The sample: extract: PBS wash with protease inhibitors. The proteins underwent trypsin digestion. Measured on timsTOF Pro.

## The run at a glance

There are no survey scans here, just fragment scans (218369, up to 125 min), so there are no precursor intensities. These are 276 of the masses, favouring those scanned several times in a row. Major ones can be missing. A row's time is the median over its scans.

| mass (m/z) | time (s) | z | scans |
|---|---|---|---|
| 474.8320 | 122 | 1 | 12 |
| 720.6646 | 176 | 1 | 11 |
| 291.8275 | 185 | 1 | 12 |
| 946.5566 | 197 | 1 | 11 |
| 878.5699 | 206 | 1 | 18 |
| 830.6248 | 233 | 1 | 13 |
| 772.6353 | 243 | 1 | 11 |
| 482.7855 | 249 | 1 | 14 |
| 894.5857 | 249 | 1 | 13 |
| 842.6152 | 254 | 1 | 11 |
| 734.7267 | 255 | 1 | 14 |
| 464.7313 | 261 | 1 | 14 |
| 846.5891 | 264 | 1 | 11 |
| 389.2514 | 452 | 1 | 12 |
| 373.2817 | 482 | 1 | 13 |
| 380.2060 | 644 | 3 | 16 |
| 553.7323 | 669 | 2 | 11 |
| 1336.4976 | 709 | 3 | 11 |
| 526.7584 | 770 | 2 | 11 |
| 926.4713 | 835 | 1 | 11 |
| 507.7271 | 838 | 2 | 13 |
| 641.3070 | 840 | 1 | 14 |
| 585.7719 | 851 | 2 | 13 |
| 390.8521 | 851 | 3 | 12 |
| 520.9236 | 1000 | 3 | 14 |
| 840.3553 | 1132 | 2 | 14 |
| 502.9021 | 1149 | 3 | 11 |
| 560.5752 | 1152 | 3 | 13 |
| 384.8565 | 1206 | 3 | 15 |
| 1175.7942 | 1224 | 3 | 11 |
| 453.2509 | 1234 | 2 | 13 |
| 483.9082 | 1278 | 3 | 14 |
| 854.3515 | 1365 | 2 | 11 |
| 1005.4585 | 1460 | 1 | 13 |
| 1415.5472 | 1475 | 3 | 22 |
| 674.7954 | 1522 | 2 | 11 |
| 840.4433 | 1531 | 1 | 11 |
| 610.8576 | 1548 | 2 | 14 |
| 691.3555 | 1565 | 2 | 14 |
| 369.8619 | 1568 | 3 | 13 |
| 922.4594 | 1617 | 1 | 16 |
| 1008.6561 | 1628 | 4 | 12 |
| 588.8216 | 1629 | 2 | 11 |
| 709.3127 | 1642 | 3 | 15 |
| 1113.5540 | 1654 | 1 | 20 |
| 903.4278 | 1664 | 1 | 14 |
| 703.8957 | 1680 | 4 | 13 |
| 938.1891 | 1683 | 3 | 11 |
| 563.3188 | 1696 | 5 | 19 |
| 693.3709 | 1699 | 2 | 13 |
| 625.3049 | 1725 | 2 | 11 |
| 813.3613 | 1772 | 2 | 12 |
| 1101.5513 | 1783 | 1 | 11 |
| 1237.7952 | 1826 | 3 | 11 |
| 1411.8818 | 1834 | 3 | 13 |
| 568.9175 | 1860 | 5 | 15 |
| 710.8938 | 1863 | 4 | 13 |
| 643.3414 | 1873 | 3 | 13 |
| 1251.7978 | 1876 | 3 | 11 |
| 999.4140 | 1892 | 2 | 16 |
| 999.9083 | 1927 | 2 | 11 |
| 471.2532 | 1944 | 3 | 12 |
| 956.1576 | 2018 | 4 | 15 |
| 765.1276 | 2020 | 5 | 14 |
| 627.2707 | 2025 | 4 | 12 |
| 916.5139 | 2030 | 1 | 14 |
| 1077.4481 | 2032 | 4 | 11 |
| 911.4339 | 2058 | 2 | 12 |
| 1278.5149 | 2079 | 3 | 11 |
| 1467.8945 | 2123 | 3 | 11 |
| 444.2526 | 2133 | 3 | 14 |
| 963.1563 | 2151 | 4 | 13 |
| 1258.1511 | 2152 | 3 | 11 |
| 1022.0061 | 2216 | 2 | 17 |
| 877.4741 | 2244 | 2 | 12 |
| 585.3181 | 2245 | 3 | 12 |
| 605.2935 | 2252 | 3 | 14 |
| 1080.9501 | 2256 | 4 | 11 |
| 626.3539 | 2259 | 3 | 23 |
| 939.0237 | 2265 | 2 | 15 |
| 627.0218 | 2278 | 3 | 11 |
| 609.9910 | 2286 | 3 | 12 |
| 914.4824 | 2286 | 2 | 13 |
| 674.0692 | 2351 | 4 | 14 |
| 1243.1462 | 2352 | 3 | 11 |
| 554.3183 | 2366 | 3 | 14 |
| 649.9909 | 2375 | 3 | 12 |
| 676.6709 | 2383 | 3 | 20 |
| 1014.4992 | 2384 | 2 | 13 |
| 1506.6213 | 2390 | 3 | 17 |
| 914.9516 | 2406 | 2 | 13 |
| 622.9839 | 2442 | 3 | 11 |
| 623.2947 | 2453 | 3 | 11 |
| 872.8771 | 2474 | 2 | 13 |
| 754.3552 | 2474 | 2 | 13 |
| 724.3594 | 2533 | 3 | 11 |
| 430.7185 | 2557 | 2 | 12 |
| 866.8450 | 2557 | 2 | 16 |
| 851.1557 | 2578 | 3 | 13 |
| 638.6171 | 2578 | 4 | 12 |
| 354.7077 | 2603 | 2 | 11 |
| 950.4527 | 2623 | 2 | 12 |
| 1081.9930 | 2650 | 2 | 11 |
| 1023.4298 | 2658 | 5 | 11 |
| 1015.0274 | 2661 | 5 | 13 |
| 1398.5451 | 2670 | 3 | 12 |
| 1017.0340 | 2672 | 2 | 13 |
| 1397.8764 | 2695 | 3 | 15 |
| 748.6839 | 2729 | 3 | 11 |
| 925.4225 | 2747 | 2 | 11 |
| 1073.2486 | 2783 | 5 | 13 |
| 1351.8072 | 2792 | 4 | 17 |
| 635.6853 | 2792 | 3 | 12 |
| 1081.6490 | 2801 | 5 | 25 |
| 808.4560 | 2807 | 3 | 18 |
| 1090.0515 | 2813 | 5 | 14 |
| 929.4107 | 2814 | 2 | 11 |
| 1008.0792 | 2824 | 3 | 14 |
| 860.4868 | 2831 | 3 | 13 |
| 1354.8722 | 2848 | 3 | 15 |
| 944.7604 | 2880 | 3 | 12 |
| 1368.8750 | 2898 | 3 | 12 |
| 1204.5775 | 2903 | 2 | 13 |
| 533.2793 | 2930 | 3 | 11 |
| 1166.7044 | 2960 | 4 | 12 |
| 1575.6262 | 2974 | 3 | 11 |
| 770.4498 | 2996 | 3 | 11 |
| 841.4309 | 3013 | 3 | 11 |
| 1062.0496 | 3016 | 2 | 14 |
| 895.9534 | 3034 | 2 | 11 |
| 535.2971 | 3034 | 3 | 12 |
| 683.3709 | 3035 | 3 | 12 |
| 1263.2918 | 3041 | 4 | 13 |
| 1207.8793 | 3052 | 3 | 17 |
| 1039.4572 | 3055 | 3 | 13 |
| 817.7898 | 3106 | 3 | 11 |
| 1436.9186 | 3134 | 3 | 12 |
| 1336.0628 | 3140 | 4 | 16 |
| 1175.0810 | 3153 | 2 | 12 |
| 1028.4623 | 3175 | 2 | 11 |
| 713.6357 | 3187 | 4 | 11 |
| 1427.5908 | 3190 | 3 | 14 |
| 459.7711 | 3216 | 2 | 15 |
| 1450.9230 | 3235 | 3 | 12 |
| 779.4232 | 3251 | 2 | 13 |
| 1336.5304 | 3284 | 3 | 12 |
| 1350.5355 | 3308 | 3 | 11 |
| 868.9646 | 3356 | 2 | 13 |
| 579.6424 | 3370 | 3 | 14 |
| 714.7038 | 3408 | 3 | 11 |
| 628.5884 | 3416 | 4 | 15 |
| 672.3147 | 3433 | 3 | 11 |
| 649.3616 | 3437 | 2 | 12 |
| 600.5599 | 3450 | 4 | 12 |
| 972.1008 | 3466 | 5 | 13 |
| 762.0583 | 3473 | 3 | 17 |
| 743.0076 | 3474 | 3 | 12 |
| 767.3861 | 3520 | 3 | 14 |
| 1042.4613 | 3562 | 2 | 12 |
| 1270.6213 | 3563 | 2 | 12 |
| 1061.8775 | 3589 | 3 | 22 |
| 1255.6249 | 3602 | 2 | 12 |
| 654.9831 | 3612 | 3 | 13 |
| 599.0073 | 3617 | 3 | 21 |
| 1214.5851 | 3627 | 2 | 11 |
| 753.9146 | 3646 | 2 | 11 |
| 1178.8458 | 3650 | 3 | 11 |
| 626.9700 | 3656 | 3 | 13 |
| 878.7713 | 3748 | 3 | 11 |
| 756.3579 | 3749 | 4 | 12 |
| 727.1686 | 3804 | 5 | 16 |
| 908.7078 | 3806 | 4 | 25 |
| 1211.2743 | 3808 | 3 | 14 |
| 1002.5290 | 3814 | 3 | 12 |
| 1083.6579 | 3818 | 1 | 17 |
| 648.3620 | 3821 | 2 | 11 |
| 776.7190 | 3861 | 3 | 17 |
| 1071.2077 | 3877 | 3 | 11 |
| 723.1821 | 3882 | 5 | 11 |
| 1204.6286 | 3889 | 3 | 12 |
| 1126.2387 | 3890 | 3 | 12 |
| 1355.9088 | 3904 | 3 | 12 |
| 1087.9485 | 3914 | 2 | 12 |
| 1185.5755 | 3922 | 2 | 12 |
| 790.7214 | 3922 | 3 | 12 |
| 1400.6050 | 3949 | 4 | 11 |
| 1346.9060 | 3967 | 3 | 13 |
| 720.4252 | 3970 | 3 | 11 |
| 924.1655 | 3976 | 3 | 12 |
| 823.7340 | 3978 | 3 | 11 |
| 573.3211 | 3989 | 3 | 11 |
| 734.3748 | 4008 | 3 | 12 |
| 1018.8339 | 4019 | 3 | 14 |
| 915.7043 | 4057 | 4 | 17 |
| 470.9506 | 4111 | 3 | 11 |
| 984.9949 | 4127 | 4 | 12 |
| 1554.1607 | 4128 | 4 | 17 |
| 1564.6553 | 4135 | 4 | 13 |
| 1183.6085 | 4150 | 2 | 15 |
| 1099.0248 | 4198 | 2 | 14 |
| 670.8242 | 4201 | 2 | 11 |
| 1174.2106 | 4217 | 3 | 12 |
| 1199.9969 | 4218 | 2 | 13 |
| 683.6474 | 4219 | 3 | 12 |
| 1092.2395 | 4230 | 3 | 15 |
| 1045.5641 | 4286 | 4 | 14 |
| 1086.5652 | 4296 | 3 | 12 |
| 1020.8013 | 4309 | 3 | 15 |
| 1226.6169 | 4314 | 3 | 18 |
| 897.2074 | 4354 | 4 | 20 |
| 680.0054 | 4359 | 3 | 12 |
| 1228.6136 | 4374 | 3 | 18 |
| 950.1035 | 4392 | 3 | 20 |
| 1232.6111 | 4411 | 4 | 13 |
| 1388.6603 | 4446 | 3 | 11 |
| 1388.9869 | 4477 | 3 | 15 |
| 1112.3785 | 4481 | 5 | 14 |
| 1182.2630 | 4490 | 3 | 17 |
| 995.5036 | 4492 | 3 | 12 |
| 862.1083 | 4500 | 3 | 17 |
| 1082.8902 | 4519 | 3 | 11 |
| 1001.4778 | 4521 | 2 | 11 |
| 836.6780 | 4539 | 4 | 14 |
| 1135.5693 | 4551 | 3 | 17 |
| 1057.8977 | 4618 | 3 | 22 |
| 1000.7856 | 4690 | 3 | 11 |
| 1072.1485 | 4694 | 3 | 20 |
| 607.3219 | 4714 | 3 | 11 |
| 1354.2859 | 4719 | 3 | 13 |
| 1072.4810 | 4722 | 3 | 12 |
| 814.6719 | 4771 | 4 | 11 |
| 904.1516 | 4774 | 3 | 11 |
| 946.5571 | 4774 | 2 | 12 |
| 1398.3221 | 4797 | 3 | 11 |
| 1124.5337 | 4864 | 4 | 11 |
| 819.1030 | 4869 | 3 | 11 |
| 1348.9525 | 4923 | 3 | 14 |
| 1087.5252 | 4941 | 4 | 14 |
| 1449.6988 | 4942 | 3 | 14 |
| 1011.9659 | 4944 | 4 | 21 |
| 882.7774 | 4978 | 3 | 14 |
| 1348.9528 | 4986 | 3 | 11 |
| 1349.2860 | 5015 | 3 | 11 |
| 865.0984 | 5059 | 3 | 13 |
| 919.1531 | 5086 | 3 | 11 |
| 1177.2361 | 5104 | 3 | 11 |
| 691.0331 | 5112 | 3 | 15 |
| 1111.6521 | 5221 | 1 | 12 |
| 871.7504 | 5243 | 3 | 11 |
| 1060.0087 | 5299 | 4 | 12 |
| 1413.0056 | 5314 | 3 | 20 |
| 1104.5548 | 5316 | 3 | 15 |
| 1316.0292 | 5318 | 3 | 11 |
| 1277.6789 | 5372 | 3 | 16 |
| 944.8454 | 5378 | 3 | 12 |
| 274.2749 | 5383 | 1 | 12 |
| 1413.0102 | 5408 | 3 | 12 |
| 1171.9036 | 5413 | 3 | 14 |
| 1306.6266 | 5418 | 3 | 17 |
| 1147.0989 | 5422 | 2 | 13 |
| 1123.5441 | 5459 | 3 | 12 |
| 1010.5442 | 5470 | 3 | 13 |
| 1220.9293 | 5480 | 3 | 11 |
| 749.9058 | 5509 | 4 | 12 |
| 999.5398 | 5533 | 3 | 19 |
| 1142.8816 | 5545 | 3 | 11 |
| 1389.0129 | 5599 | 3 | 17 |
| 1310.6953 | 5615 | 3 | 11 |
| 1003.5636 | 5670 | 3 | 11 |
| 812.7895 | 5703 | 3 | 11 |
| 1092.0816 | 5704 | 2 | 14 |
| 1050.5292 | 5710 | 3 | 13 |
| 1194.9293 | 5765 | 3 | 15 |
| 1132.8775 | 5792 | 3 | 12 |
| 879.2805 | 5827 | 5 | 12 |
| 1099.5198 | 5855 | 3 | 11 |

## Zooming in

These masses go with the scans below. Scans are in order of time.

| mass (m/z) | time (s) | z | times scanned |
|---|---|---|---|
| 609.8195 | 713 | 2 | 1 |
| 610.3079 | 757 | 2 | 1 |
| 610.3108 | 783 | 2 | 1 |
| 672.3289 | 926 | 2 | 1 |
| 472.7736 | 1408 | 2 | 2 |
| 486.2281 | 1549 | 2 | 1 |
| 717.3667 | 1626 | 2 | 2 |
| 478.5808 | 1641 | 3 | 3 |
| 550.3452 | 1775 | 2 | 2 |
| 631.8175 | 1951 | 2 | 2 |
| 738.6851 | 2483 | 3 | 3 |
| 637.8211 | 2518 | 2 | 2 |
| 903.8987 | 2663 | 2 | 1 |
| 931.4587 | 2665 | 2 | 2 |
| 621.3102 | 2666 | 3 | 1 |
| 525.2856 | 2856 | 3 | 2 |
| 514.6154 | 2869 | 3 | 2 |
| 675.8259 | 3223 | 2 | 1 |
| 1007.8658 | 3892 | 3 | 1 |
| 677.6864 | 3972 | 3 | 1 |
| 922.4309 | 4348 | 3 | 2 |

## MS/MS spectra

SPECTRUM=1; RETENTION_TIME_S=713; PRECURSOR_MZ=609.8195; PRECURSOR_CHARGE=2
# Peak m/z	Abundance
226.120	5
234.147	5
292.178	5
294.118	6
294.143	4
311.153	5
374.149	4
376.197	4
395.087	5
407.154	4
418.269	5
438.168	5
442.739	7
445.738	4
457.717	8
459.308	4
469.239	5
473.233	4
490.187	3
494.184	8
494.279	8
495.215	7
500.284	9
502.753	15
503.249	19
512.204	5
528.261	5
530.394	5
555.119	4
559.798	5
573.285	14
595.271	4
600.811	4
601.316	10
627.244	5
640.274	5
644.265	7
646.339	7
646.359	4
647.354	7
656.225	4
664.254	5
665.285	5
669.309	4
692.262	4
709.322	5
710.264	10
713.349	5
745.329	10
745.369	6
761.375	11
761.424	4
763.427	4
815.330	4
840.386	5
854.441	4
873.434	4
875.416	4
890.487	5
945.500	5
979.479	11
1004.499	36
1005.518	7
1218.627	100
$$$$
Interpreted peaks: 418.269 -> y_4 | 646.359 -> y_6 | 761.375 -> y_7 | 1004.499 -> y_9 | 502.753 -> y_9^2 | 573.285 -> b_5 | 669.309 -> b_6-H2O | 840.386 -> b_8-H2O | 528.261 -> b_10-NH3^2 | 600.811 -> p-H2O^2 | 601.316 -> p-NH3^2 | 1218.627 -> p
Suggested sequence: TLDKDNNGTIK
Estimated probability: 0.65
Next best: none

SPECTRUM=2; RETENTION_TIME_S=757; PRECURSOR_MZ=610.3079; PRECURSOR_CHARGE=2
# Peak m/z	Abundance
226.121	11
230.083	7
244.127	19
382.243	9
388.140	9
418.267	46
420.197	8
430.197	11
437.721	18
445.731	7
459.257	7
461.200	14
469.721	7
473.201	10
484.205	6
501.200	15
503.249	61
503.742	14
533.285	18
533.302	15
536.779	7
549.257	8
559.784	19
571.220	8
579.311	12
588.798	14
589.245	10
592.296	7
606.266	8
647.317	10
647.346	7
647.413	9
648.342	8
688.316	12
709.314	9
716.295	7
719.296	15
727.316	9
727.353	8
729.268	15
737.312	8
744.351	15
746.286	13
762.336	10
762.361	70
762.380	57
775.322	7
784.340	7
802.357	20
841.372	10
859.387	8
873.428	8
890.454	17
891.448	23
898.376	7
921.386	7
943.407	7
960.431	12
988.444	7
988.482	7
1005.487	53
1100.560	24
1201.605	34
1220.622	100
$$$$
Interpreted peaks: 418.267 -> y_4 | 647.346 -> y_6 | 762.361 -> y_7 | 890.454 -> y_8 | 445.731 -> y_8^2 | 1005.487 -> y_9 | 503.249 -> y_9^2 | 559.784 -> y_10^2 | 688.316 -> b_6 | 802.357 -> b_7 | 859.387 -> b_8 | 430.197 -> b_8^2 | 960.431 -> b_9 | 744.351 -> y_7-H2O | 873.428 -> y_8-NH3 | 988.444 -> y_9-NH3 | 1100.560 -> y_10-H2O | 784.340 -> b_7-H2O | 841.372 -> b_8-H2O | 943.407 -> b_9-NH3 | 473.201 -> int(KDDN)
Suggested sequence: TLDKDDNGTIK
Estimated probability: 0.65
Next best: TLDKDNN[Deamidated]GTIK (confidence 0.20)

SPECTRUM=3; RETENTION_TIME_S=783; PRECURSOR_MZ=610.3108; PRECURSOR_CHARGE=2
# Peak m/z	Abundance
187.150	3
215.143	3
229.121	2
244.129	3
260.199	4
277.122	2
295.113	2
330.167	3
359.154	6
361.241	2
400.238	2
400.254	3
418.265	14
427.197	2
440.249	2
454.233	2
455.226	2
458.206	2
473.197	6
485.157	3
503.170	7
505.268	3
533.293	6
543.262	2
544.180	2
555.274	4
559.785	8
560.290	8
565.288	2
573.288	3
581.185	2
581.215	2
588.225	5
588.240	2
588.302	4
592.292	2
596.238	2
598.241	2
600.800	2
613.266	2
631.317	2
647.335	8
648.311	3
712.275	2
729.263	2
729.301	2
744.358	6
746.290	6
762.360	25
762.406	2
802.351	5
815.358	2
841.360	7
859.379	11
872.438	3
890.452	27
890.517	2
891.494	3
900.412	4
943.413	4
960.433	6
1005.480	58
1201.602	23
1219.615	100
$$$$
Interpreted peaks: 260.199 -> y_2 | 361.241 -> y_3 | 418.265 -> y_4 | 533.293 -> y_5 | 647.335 -> y_6 | 762.360 -> y_7 | 890.452 -> y_8 | 1005.480 -> y_9 | 559.785 -> y_10^2 | 215.143 -> b_2 | 330.167 -> b_3 | 573.288 -> b_5 | 802.351 -> b_7 | 859.379 -> b_8 | 960.433 -> b_9 | 400.254 -> y_4-H2O | 744.358 -> y_7-H2O | 872.438 -> y_8-H2O | 440.249 -> b_4-H2O | 555.274 -> b_5-H2O | 841.360 -> b_8-H2O | 943.413 -> b_9-NH3 | 1219.615 -> p | 244.129 -> int(DK) | 359.154 -> int(DKD) | 473.197 -> int(DKDN) | 560.290 -> y_10^2 M+1
Suggested sequence: TLDKDNN[Deamidated]GTIK
Estimated probability: 0.60
Next best: TLDKDNDGTIK (confidence 0.30); TLDKDDNGTIK (confidence 0.05)

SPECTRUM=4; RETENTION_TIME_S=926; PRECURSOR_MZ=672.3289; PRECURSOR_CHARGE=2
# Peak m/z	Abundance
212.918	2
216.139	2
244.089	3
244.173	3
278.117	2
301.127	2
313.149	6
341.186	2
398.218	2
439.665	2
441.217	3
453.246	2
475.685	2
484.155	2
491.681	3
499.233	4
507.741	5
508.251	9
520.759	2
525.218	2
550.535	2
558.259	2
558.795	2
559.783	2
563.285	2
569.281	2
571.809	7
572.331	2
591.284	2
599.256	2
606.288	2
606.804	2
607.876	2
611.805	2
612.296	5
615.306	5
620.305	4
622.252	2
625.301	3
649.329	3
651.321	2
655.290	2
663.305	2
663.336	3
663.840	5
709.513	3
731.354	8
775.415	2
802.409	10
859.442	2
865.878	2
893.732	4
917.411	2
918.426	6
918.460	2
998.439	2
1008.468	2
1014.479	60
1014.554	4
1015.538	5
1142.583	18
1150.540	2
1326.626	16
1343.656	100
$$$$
Interpreted peaks: 731.354 -> y_6 | 802.409 -> y_7 | 917.411 -> y_8 | 1014.479 -> y_9 | 507.741 -> y_9^2 | 1142.583 -> y_10 | 615.306 -> y_11^2 | 520.759 -> b_10^2 | 499.233 -> y_9-NH3^2 | 563.285 -> y_10-NH3^2 | 606.804 -> y_11-NH3^2 | 313.149 -> b_3-NH3 | 525.218 -> b_5-NH3 | 663.336 -> p-H2O^2 | 1343.656 -> p | 663.840 -> p-H2O^2 M+1
Suggested sequence: NSKPDANEALER
Estimated probability: 0.99
Next best: none

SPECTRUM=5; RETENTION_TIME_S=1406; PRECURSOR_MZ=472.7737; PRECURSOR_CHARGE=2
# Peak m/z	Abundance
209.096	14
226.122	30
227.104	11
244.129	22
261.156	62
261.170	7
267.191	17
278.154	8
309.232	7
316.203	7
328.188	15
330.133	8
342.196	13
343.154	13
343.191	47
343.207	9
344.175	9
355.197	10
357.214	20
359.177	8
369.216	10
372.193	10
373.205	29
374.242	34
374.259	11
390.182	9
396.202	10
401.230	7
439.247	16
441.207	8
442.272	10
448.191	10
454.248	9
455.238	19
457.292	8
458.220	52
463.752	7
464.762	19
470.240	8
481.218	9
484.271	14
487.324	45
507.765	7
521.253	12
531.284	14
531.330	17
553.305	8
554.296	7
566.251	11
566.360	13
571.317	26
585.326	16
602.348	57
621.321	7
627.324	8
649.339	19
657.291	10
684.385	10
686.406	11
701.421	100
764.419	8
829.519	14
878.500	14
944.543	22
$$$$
Interpreted peaks: 261.156 -> y_2 | 374.242 -> y_3 | 487.324 -> y_4 | 602.348 -> y_5 | 701.421 -> y_6 | 829.519 -> y_7 | 244.129 -> b_2 | 343.191 -> b_3 | 458.220 -> b_4 | 571.317 -> b_5 | 684.385 -> b_6 | 357.214 -> y_3-NH3 | 585.326 -> y_5-NH3 | 226.122 -> b_2-H2O | 227.104 -> b_2-NH3 | 553.305 -> b_5-H2O | 944.543 -> p | 328.188 -> int(VDI)
Suggested sequence: DKVDILNK
Estimated probability: 0.99
Next best: none

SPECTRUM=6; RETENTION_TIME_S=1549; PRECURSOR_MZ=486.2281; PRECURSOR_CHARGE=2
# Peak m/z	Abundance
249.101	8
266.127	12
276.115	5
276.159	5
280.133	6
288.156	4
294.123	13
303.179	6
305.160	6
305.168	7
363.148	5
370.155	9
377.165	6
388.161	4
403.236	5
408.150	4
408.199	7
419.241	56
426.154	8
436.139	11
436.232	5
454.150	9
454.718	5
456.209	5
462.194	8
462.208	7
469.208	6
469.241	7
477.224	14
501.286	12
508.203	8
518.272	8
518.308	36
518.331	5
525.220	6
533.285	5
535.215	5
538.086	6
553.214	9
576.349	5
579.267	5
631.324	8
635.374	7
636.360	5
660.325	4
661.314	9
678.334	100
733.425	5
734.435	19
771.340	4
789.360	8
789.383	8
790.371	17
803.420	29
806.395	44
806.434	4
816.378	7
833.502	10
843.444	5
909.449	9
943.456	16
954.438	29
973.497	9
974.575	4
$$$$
Interpreted peaks: 419.241 -> y_3 | 518.308 -> y_4 | 678.334 -> y_5 | 806.395 -> y_6 | 294.123 -> b_2 | 454.150 -> b_3 | 553.214 -> b_4 | 305.160 -> y_2-NH3 | 501.286 -> y_4-NH3 | 661.314 -> y_5-NH3 | 789.360 -> y_6-NH3 | 436.139 -> b_3-H2O | 535.215 -> b_4-H2O | 266.127 -> a_2 | 426.154 -> a_3 | 525.220 -> a_4 | 477.224 -> p-H2O^2
Suggested sequence: [Formyl]-HQC[Carbamidomethyl]VPFR
Estimated probability: 0.85
Next best: none

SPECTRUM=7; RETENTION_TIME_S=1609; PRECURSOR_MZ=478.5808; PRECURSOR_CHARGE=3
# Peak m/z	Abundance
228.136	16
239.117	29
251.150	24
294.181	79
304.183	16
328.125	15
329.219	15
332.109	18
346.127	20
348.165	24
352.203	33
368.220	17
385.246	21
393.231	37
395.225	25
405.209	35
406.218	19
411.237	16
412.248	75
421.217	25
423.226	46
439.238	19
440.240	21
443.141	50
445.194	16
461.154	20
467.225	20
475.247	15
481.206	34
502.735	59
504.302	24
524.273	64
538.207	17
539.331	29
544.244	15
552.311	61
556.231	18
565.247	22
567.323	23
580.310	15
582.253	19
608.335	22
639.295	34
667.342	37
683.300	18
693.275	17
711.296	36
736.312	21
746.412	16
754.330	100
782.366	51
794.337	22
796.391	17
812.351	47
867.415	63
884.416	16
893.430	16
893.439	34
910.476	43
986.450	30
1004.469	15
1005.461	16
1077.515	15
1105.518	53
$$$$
Interpreted peaks: 294.181 -> y_2 | 423.226 -> y_3 | 524.273 -> y_4 | 639.295 -> y_5 | 754.330 -> y_6 | 867.415 -> y_7 | 1004.469 -> y_8 | 502.735 -> y_8^2 | 1105.518 -> y_9 | 329.219 -> b_3 | 567.323 -> b_5 | 910.476 -> b_8 | 405.209 -> y_3-H2O | 736.312 -> y_6-H2O | 986.450 -> y_8-H2O | 412.248 -> b_4-H2O | 893.439 -> b_8-NH3 | 539.331 -> a_5 | 251.150 -> int(HL) | 332.109 -> int(DDT) | 346.127 -> int(DTE) | 445.194 -> int(LDDT) | 461.154 -> int(DDTE) | 467.225 -> int(THLD) | 481.206 -> int(HLDD)
Suggested sequence: KSLTHLDDTEFK
Estimated probability: 0.99
Next best: none

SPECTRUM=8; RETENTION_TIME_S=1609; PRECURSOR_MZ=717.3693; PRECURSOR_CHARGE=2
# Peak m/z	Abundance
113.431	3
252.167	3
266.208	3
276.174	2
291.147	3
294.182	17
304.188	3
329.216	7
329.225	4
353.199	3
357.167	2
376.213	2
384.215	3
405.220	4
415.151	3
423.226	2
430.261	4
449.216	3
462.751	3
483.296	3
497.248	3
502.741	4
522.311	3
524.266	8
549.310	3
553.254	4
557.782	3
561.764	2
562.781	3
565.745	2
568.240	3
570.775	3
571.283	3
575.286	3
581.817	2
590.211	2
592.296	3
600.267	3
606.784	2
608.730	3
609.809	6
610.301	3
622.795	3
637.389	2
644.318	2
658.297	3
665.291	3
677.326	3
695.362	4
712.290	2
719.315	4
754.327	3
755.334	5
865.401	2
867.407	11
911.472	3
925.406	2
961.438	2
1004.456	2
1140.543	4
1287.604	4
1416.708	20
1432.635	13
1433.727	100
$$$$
The same neutral mass as scan 7, at another charge and at about the same time. The peaks in common include that scan's b_3, y_2, y_3, y_4, y_6, y_7, y_8 and y_8^2.
Interpreted peaks: 294.182 -> y_2 | 423.226 -> y_3 | 524.266 -> y_4 | 754.327 -> y_6 | 867.407 -> y_7 | 1004.456 -> y_8 | 502.741 -> y_8^2 | 553.254 -> y_9^2 | 609.809 -> y_10^2 | 329.216 -> b_3 | 430.261 -> b_4 | 1140.543 -> b_10 | 570.775 -> b_10^2 | 1287.604 -> b_11 | 644.318 -> b_11^2 | 405.220 -> y_3-H2O | 549.310 -> b_5-H2O | 497.248 -> b_9-H2O^2 | 561.764 -> b_10-H2O^2 | 1433.727 -> p
Suggested sequence: KSLTHLDDTEFK
Estimated probability: 0.99
Next best: none

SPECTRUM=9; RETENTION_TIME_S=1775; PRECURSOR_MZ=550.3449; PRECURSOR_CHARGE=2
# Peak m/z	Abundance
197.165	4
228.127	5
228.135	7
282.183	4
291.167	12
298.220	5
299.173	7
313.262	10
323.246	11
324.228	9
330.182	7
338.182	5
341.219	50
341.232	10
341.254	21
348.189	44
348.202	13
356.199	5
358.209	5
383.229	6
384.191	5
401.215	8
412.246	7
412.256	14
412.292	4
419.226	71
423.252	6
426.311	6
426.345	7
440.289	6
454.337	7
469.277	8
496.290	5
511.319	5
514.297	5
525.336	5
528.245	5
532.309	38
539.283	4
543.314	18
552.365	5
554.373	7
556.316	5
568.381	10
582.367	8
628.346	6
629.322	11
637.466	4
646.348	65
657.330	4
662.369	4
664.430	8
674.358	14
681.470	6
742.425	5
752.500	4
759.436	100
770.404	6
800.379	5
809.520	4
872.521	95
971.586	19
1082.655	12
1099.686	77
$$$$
Interpreted peaks: 291.167 -> y_3 | 348.189 -> y_4 | 419.226 -> y_5 | 532.309 -> y_6 | 646.348 -> y_7 | 759.436 -> y_8 | 872.521 -> y_9 | 971.586 -> y_10 | 341.254 -> b_3 | 454.337 -> b_4 | 568.381 -> b_5 | 681.470 -> b_6 | 341.232 -> b_6^2 | 752.500 -> b_7 | 809.520 -> b_8 | 330.182 -> y_4-H2O | 401.215 -> y_5-H2O | 514.297 -> y_6-H2O | 628.346 -> y_7-H2O | 629.322 -> y_7-NH3 | 323.246 -> b_3-H2O | 324.228 -> b_3-NH3 | 664.430 -> b_6-NH3 | 313.262 -> a_3 | 426.345 -> a_4 | 1099.686 -> p | 228.135 -> int(LN) | 299.173 -> int(NIA) | 341.219 -> int(ILN) | 412.256 -> int(LNIA) | 440.289 -> int(VILN)
Suggested sequence: KVILNIAGSGK
Estimated probability: 0.99
Next best: none

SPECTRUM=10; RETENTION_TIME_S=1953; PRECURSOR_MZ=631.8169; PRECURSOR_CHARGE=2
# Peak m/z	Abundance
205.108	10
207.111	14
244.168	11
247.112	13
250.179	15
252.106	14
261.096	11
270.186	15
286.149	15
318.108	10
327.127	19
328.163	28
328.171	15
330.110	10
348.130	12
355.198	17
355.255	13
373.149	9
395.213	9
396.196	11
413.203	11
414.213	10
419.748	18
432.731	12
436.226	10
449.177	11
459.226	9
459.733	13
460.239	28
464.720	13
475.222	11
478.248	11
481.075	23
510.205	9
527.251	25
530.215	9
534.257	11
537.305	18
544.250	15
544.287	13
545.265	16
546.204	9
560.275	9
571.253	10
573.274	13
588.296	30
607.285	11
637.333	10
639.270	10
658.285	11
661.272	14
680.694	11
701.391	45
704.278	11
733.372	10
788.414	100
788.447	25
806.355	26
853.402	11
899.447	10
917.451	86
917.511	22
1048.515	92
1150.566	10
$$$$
Interpreted peaks: 244.168 -> y_2 | 460.239 -> y_4 | 588.296 -> y_5 | 701.391 -> y_6 | 788.414 -> y_7 | 917.451 -> y_8 | 459.226 -> y_8^2 | 1048.515 -> y_9 | 475.222 -> b_4 | 355.198 -> y_3-H2O | 899.447 -> y_8-H2O | 328.171 -> b_3-H2O | 544.250 -> b_5-H2O
Suggested sequence: ITMESLQSEPK
Estimated probability: 0.99
Next best: none

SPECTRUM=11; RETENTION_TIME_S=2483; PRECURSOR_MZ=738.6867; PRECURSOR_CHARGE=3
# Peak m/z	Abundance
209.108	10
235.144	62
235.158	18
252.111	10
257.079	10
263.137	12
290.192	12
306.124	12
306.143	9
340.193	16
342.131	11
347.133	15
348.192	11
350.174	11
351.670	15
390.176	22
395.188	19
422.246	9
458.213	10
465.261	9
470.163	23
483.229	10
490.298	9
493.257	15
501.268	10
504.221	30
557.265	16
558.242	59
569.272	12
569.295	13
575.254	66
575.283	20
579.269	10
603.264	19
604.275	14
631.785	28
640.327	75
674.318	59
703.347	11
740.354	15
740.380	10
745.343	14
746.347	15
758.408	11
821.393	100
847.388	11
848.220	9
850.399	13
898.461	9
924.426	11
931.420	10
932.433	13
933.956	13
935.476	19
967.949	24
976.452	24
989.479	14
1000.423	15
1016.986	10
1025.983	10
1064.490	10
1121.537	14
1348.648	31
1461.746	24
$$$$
Interpreted peaks: 390.176 -> y_3 | 504.221 -> y_4 | 575.254 -> y_5 | 674.318 -> y_6 | 821.393 -> y_7 | 976.452 -> y_20^2 | 1025.983 -> y_21^2 | 263.137 -> b_2 | 350.174 -> b_3 | 1064.490 -> b_12 | 1016.986 -> b_21^2 | 924.426 -> y_19-NH3^2 | 967.949 -> y_20-NH3^2 | 847.388 -> b_9-H2O | 989.479 -> b_11-H2O | 631.785 -> b_14-H2O^2 | 235.144 -> a_2 | 348.192 -> int(SLF)
Suggested sequence: YVSSGDKGAAAGESLFVANHAY
Estimated probability: 0.90
Next best: none

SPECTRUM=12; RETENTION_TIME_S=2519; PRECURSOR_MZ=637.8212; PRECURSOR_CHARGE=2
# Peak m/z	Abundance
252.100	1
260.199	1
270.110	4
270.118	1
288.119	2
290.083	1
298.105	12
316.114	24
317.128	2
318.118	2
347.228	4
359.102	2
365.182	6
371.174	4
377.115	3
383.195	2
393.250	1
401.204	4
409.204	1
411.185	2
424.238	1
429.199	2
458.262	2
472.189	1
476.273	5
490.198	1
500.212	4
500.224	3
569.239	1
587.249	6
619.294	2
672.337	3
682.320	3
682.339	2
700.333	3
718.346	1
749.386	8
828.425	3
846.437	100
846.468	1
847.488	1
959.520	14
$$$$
Interpreted peaks: 260.199 -> y_2 | 347.228 -> y_3 | 476.273 -> y_4 | 749.386 -> y_6 | 846.437 -> y_7 | 959.520 -> y_8 | 316.114 -> b_3 | 429.199 -> b_4 | 458.262 -> y_4-H2O | 828.425 -> y_7-H2O | 298.105 -> b_3-H2O | 411.185 -> b_4-H2O | 288.119 -> a_3 | 401.204 -> a_4 | 290.083 -> int(C[Carbamidomethyl]E) | 359.102 -> int(C[Carbamidomethyl]ES-H2O) | 371.174 -> int(PIC[Carbamidomethyl]) | 377.115 -> int(C[Carbamidomethyl]ES) | 490.198 -> int(IC[Carbamidomethyl]ES) | 587.249 -> int(PIC[Carbamidomethyl]ES) | 700.333 -> int(PIC[Carbamidomethyl]ESL)
Suggested sequence: EGELPIC[Carbamidomethyl]ESLK
Estimated probability: 0.99
Next best: none

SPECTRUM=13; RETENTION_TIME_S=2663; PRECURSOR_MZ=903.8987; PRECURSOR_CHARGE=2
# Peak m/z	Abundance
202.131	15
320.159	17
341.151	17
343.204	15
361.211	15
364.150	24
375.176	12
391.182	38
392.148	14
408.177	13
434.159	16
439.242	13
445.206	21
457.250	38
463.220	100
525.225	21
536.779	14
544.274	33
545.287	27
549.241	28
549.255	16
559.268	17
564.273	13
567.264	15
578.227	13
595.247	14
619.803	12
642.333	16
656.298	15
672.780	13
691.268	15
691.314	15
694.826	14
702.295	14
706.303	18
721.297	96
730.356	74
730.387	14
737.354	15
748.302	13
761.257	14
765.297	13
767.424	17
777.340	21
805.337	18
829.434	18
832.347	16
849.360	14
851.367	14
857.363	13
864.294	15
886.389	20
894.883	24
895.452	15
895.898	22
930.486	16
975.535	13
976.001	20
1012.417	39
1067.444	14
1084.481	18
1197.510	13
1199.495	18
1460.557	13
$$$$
Interpreted peaks: 457.250 -> y_4 | 544.274 -> y_5 | 730.356 -> y_6 | 829.434 -> y_7 | 930.486 -> y_8 | 434.159 -> b_3 | 564.273 -> y_10-NH3^2 | 894.883 -> p-H2O^2
Suggested sequence: [Formyl]-NQYDNDVTVWSPQGR
Estimated probability: 0.40
Next best: none

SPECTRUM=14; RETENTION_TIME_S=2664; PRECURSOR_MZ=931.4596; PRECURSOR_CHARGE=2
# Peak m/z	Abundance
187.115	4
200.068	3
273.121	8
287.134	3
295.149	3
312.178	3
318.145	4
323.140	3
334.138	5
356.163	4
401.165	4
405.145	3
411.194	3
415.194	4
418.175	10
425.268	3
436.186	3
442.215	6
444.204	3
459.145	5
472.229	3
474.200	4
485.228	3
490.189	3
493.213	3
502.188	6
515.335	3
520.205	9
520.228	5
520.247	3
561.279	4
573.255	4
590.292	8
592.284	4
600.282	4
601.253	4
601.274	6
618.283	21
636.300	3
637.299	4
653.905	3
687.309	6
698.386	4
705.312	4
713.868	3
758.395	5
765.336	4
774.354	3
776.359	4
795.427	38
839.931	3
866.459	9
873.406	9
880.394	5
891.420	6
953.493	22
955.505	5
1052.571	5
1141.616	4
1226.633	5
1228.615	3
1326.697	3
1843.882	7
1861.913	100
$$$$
Interpreted peaks: 312.178 -> y_2 | 425.268 -> y_3 | 698.386 -> y_5 | 795.427 -> y_6 | 866.459 -> y_7 | 953.493 -> y_8 | 1052.571 -> y_9 | 1226.633 -> y_11 | 713.868 -> y_13^2 | 273.121 -> b_3 | 436.186 -> b_4 | 636.300 -> b_6 | 295.149 -> y_2-NH3 | 418.175 -> b_4-H2O | 520.205 -> b_5-NH3 | 618.283 -> b_6-H2O | 705.312 -> b_7-H2O | 891.420 -> b_9-H2O
Suggested sequence: ANSYTVSSVSAPSWLHR
Estimated probability: 0.99
Next best: none

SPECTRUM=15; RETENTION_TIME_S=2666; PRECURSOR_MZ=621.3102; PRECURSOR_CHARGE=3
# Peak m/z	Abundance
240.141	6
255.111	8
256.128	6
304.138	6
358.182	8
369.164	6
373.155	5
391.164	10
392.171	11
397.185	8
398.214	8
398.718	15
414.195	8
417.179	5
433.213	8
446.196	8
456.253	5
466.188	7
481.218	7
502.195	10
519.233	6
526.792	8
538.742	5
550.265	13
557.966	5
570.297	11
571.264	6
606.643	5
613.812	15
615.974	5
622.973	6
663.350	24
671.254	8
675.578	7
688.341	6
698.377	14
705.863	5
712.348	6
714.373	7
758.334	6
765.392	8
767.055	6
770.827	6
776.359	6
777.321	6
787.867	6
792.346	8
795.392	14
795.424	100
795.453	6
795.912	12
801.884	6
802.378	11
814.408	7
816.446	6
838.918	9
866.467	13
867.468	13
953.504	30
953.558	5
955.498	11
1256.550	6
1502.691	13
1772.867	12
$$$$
Same neutral mass as scan 14, at another charge and at about the same time. Shared peaks include that scan's y_5, y_6, y_7 and y_8.
Interpreted peaks: 698.377 -> y_5 | 795.424 -> y_6 | 398.214 -> y_6^2 | 866.467 -> y_7 | 953.504 -> y_8 | 526.792 -> y_9^2 | 570.297 -> y_10^2 | 613.812 -> y_11^2 | 663.350 -> y_12^2 | 795.392 -> y_14^2 | 838.918 -> y_15^2 | 1772.867 -> y_16-H2O | 255.111 -> b_3-H2O | 792.346 -> b_8-H2O | 256.128 -> int(SAP) | 867.468 -> y_7 M+1
Suggested sequence: ANSYTVSSVSAPSWLHR
Estimated probability: 0.99
Next best: none

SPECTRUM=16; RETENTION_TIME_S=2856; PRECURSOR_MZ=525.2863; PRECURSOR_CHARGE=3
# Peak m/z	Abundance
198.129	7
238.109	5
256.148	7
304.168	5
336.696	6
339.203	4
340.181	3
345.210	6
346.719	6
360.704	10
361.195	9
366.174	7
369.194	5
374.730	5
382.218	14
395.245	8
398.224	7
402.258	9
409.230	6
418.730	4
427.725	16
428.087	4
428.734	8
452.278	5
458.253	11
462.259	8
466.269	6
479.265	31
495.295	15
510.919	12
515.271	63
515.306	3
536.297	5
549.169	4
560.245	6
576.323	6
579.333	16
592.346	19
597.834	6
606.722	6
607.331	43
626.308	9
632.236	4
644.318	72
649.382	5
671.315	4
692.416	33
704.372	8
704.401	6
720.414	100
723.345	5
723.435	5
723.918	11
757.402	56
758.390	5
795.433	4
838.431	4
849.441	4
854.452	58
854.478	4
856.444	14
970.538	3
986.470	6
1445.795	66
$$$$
Interpreted peaks: 361.195 -> y_2 | 458.253 -> y_3 | 515.271 -> y_4 | 644.318 -> y_5 | 757.402 -> y_6 | 854.452 -> y_7 | 427.725 -> y_7^2 | 1445.795 -> y_12 | 382.218 -> b_4 | 479.265 -> b_5 | 607.331 -> b_6 | 304.168 -> b_6^2 | 720.414 -> b_7 | 360.704 -> b_7^2 | 409.230 -> b_8^2 | 626.308 -> y_5-H2O | 418.730 -> y_7-H2O^2 | 579.333 -> a_6 | 692.416 -> a_7 | 339.203 -> int(PQL)
Suggested sequence: GAPRPQLPIEGPWR
Estimated probability: 0.99
Next best: none

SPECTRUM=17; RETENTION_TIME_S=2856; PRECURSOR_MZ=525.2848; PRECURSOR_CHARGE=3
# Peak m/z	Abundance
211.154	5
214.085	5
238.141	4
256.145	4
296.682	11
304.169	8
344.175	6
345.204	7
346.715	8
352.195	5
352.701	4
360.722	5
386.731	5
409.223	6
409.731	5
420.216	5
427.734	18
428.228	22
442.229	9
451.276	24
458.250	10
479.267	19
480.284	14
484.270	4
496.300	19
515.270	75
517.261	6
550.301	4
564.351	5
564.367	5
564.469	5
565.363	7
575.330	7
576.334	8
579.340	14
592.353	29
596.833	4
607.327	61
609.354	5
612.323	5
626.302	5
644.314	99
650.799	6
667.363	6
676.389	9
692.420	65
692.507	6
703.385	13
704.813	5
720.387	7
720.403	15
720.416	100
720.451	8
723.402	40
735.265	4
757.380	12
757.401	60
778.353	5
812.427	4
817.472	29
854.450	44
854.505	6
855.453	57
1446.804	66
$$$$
The same precursor as scan 16 and at about the same time. Shared peaks include that scan's b_6^2, b_7, y_3, y_4, y_5, y_6, y_7 and y_7^2.
Interpreted peaks: 458.250 -> y_3 | 515.270 -> y_4 | 644.314 -> y_5 | 757.401 -> y_6 | 854.450 -> y_7 | 427.734 -> y_7^2 | 484.270 -> y_8^2 | 596.833 -> y_10^2 | 723.402 -> y_12^2 | 479.267 -> b_5 | 607.327 -> b_6 | 304.169 -> b_6^2 | 720.416 -> b_7 | 817.472 -> b_8 | 344.175 -> y_2-NH3 | 626.302 -> y_5-H2O | 703.385 -> b_7-NH3 | 352.195 -> b_7-NH3^2 | 550.301 -> b_11-NH3^2 | 451.276 -> a_5 | 692.420 -> a_7 | 592.353 -> int(PRPQL)
Suggested sequence: GAPRPQLPIEGPWR
Estimated probability: 0.99
Next best: none

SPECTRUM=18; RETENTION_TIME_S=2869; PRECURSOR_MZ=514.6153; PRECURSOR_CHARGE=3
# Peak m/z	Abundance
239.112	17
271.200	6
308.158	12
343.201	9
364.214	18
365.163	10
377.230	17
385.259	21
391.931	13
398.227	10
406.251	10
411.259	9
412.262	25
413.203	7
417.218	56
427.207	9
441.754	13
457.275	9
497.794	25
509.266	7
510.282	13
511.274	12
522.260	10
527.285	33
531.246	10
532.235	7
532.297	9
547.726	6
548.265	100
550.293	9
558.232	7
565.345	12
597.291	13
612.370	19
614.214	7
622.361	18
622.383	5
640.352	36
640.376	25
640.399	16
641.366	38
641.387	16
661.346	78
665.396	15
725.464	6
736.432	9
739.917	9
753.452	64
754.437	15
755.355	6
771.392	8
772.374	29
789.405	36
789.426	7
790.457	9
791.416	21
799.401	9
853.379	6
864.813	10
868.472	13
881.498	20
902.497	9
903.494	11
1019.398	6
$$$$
Interpreted peaks: 417.218 -> y_3 | 548.265 -> y_4 | 661.346 -> y_5 | 789.405 -> y_6 | 902.497 -> y_7 | 343.201 -> b_3 | 527.285 -> b_5 | 640.376 -> b_6 | 753.452 -> b_7 | 377.230 -> b_7^2 | 881.498 -> b_8 | 497.794 -> b_9^2 | 772.374 -> y_6-NH3 | 509.266 -> b_5-H2O | 622.361 -> b_6-H2O | 736.432 -> b_7-NH3 | 612.370 -> a_6 | 411.259 -> int(PSLL) | 413.203 -> int(DPSL)
Suggested sequence: KVDPSLLQIMNQR
Estimated probability: 0.99
Next best: none

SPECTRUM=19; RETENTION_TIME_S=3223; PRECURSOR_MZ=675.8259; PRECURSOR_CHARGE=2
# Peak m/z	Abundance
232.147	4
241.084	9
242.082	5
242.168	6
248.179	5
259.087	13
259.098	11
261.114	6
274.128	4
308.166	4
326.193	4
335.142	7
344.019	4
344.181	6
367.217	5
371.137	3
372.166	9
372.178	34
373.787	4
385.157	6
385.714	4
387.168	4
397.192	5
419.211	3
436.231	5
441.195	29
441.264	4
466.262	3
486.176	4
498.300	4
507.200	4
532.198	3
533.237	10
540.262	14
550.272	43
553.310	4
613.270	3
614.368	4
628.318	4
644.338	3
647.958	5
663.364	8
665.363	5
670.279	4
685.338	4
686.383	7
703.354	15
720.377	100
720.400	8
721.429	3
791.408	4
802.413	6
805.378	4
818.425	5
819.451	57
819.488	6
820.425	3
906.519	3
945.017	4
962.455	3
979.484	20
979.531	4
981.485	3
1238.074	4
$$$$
Interpreted peaks: 436.231 -> y_4 | 550.272 -> y_5 | 663.364 -> y_6 | 720.377 -> y_7 | 819.451 -> y_8 | 979.484 -> y_9 | 372.178 -> b_3 | 532.198 -> b_4 | 419.211 -> y_4-NH3 | 533.237 -> y_5-NH3 | 703.354 -> y_7-NH3 | 802.413 -> y_8-NH3 | 962.455 -> y_9-NH3 | 241.084 -> b_2-H2O | 613.270 -> b_5-H2O | 670.279 -> b_6-H2O | 344.181 -> a_3
Suggested sequence: [Acetyl]-SELC[Carbamidomethyl]VGINGFGR
Estimated probability: 0.99
Next best: none

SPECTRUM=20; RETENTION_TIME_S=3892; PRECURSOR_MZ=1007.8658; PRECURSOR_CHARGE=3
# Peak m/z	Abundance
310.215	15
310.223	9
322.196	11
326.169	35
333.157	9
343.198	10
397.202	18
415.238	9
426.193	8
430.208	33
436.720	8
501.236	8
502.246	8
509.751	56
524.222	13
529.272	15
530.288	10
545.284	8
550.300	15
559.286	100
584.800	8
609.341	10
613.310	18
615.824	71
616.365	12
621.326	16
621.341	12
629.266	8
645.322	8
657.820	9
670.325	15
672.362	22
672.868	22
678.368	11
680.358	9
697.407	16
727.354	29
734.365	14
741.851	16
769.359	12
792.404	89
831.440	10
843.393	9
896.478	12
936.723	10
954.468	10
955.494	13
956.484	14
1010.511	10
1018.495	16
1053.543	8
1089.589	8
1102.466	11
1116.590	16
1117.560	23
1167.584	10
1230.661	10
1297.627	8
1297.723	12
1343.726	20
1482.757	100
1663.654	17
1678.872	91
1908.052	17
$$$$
Interpreted peaks: -
Suggested sequence: unidentified

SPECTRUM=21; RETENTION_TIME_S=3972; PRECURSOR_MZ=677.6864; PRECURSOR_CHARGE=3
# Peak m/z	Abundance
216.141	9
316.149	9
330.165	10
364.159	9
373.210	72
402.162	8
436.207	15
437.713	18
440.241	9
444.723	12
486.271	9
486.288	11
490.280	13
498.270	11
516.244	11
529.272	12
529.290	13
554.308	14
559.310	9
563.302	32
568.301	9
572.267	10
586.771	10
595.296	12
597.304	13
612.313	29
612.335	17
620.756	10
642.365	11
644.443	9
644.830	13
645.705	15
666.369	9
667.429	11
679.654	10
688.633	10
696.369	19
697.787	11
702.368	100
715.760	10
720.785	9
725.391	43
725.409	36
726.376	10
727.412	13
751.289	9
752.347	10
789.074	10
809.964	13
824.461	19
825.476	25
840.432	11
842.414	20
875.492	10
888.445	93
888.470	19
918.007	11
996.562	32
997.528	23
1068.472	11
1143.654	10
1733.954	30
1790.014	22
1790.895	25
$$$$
Interpreted peaks: 373.210 -> y_3 | 486.288 -> y_4 | 702.368 -> y_6 | 888.445 -> y_7 | 444.723 -> y_7^2 | 612.313 -> b_6 | 725.409 -> b_7 | 824.461 -> b_8 | 996.562 -> b_10 | 436.207 -> y_7-NH3^2 | 644.830 -> y_11-H2O^2 | 595.296 -> b_6-NH3 | 563.302 -> b_11-H2O^2 | 330.165 -> int(SEL) | 516.244 -> int(WSEL) | 597.304 -> int(PTGPML)
Suggested sequence: KPTGPMLVATFWSELPEK
Estimated probability: 0.90
Next best: none

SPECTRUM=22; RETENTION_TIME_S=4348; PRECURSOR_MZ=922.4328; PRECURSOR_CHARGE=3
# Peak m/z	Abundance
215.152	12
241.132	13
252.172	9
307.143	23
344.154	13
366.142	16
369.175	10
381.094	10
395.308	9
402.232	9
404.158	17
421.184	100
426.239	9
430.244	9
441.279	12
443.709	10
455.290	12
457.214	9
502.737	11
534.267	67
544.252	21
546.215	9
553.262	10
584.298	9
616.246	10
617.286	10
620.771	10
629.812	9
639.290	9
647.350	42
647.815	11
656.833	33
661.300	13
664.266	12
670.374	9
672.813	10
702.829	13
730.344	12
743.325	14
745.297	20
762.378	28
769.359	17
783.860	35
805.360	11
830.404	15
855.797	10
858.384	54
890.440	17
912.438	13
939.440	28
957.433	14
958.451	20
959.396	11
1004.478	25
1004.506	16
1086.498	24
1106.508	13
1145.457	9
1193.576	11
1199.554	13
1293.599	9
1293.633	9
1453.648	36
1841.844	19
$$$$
Interpreted peaks: 307.143 -> y_2 | 421.184 -> y_3 | 534.267 -> y_4 | 647.350 -> y_5 | 762.378 -> y_6 | 890.440 -> y_7 | 1004.478 -> y_8 | 502.737 -> y_8^2 | 553.262 -> y_9^2 | 1293.599 -> y_11 | 1453.648 -> y_12 | 783.860 -> y_13^2 | 745.297 -> b_8 | 858.384 -> b_9 | 1086.498 -> b_11 | 404.158 -> y_3-NH3 | 939.440 -> b_10-H2O | 344.154 -> int(TNQ)
Suggested sequence: GAGTDEDVLVEILC[Carbamidomethyl]TSTNQDILNC[Carbamidomethyl]K
Estimated probability: 0.99
Next best: none

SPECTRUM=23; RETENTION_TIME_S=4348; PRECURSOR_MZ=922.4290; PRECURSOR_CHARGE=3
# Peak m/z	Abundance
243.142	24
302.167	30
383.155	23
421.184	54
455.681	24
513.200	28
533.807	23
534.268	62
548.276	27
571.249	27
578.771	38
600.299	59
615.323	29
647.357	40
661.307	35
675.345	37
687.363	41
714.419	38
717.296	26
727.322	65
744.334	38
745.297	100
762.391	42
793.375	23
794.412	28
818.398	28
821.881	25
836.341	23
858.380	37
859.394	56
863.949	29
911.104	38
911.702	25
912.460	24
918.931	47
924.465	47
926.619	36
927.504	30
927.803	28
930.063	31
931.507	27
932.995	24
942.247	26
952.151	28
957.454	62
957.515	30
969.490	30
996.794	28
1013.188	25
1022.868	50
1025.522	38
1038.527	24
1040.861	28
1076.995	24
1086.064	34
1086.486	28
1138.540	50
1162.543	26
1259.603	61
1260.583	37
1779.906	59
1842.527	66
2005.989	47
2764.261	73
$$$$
The same precursor as scan 22 and at about the same time. The peaks in common include that scan's b_8, b_9, b_11, y_3, y_4, y_5 and y_6.
Interpreted peaks: 421.184 -> y_3 | 534.268 -> y_4 | 647.357 -> y_5 | 762.391 -> y_6 | 727.322 -> y_12^2 | 745.297 -> b_8 | 858.380 -> b_9 | 957.454 -> b_10 | 1086.486 -> b_11 | 513.200 -> b_6-H2O
Suggested sequence: GAGTDEDVLVEILC[Carbamidomethyl]TSTNQDILNC[Carbamidomethyl]K
Estimated probability: 0.90
Next best: none

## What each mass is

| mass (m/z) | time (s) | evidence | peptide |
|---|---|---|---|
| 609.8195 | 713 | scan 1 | TLDKDNNGTIK (uncertain) |
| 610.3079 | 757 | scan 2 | TLDKDDNGTIK (uncertain) |
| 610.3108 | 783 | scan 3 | TLDKDNN[Deamidated]GTIK (uncertain) |
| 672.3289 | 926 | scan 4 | NSKPDANEALER |
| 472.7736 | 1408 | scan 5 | DKVDILNK |
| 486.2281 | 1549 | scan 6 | [Formyl]-HQC[Carbamidomethyl]VPFR |
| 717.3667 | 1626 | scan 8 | KSLTHLDDTEFK |
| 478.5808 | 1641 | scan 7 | KSLTHLDDTEFK |
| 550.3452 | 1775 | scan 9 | KVILNIAGSGK |
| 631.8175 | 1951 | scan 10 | ITMESLQSEPK |
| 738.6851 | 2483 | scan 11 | YVSSGDKGAAAGESLFVANHAY |
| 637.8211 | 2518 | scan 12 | EGELPIC[Carbamidomethyl]ESLK |
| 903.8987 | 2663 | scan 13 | [Formyl]-NQYDNDVTVWSPQGR (only a guess) |
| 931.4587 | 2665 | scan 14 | ANSYTVSSVSAPSWLHR |
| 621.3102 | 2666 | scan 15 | ANSYTVSSVSAPSWLHR |
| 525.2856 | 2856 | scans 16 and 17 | GAPRPQLPIEGPWR |
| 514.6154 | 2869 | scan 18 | KVDPSLLQIMNQR |
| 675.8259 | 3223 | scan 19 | [Acetyl]-SELC[Carbamidomethyl]VGINGFGR |
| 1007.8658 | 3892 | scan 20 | not assigned |
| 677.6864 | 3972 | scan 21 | KPTGPMLVATFWSELPEK |
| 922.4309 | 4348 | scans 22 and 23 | GAGTDEDVLVEILC[Carbamidomethyl]TSTNQDILNC[Carbamidomethyl]K |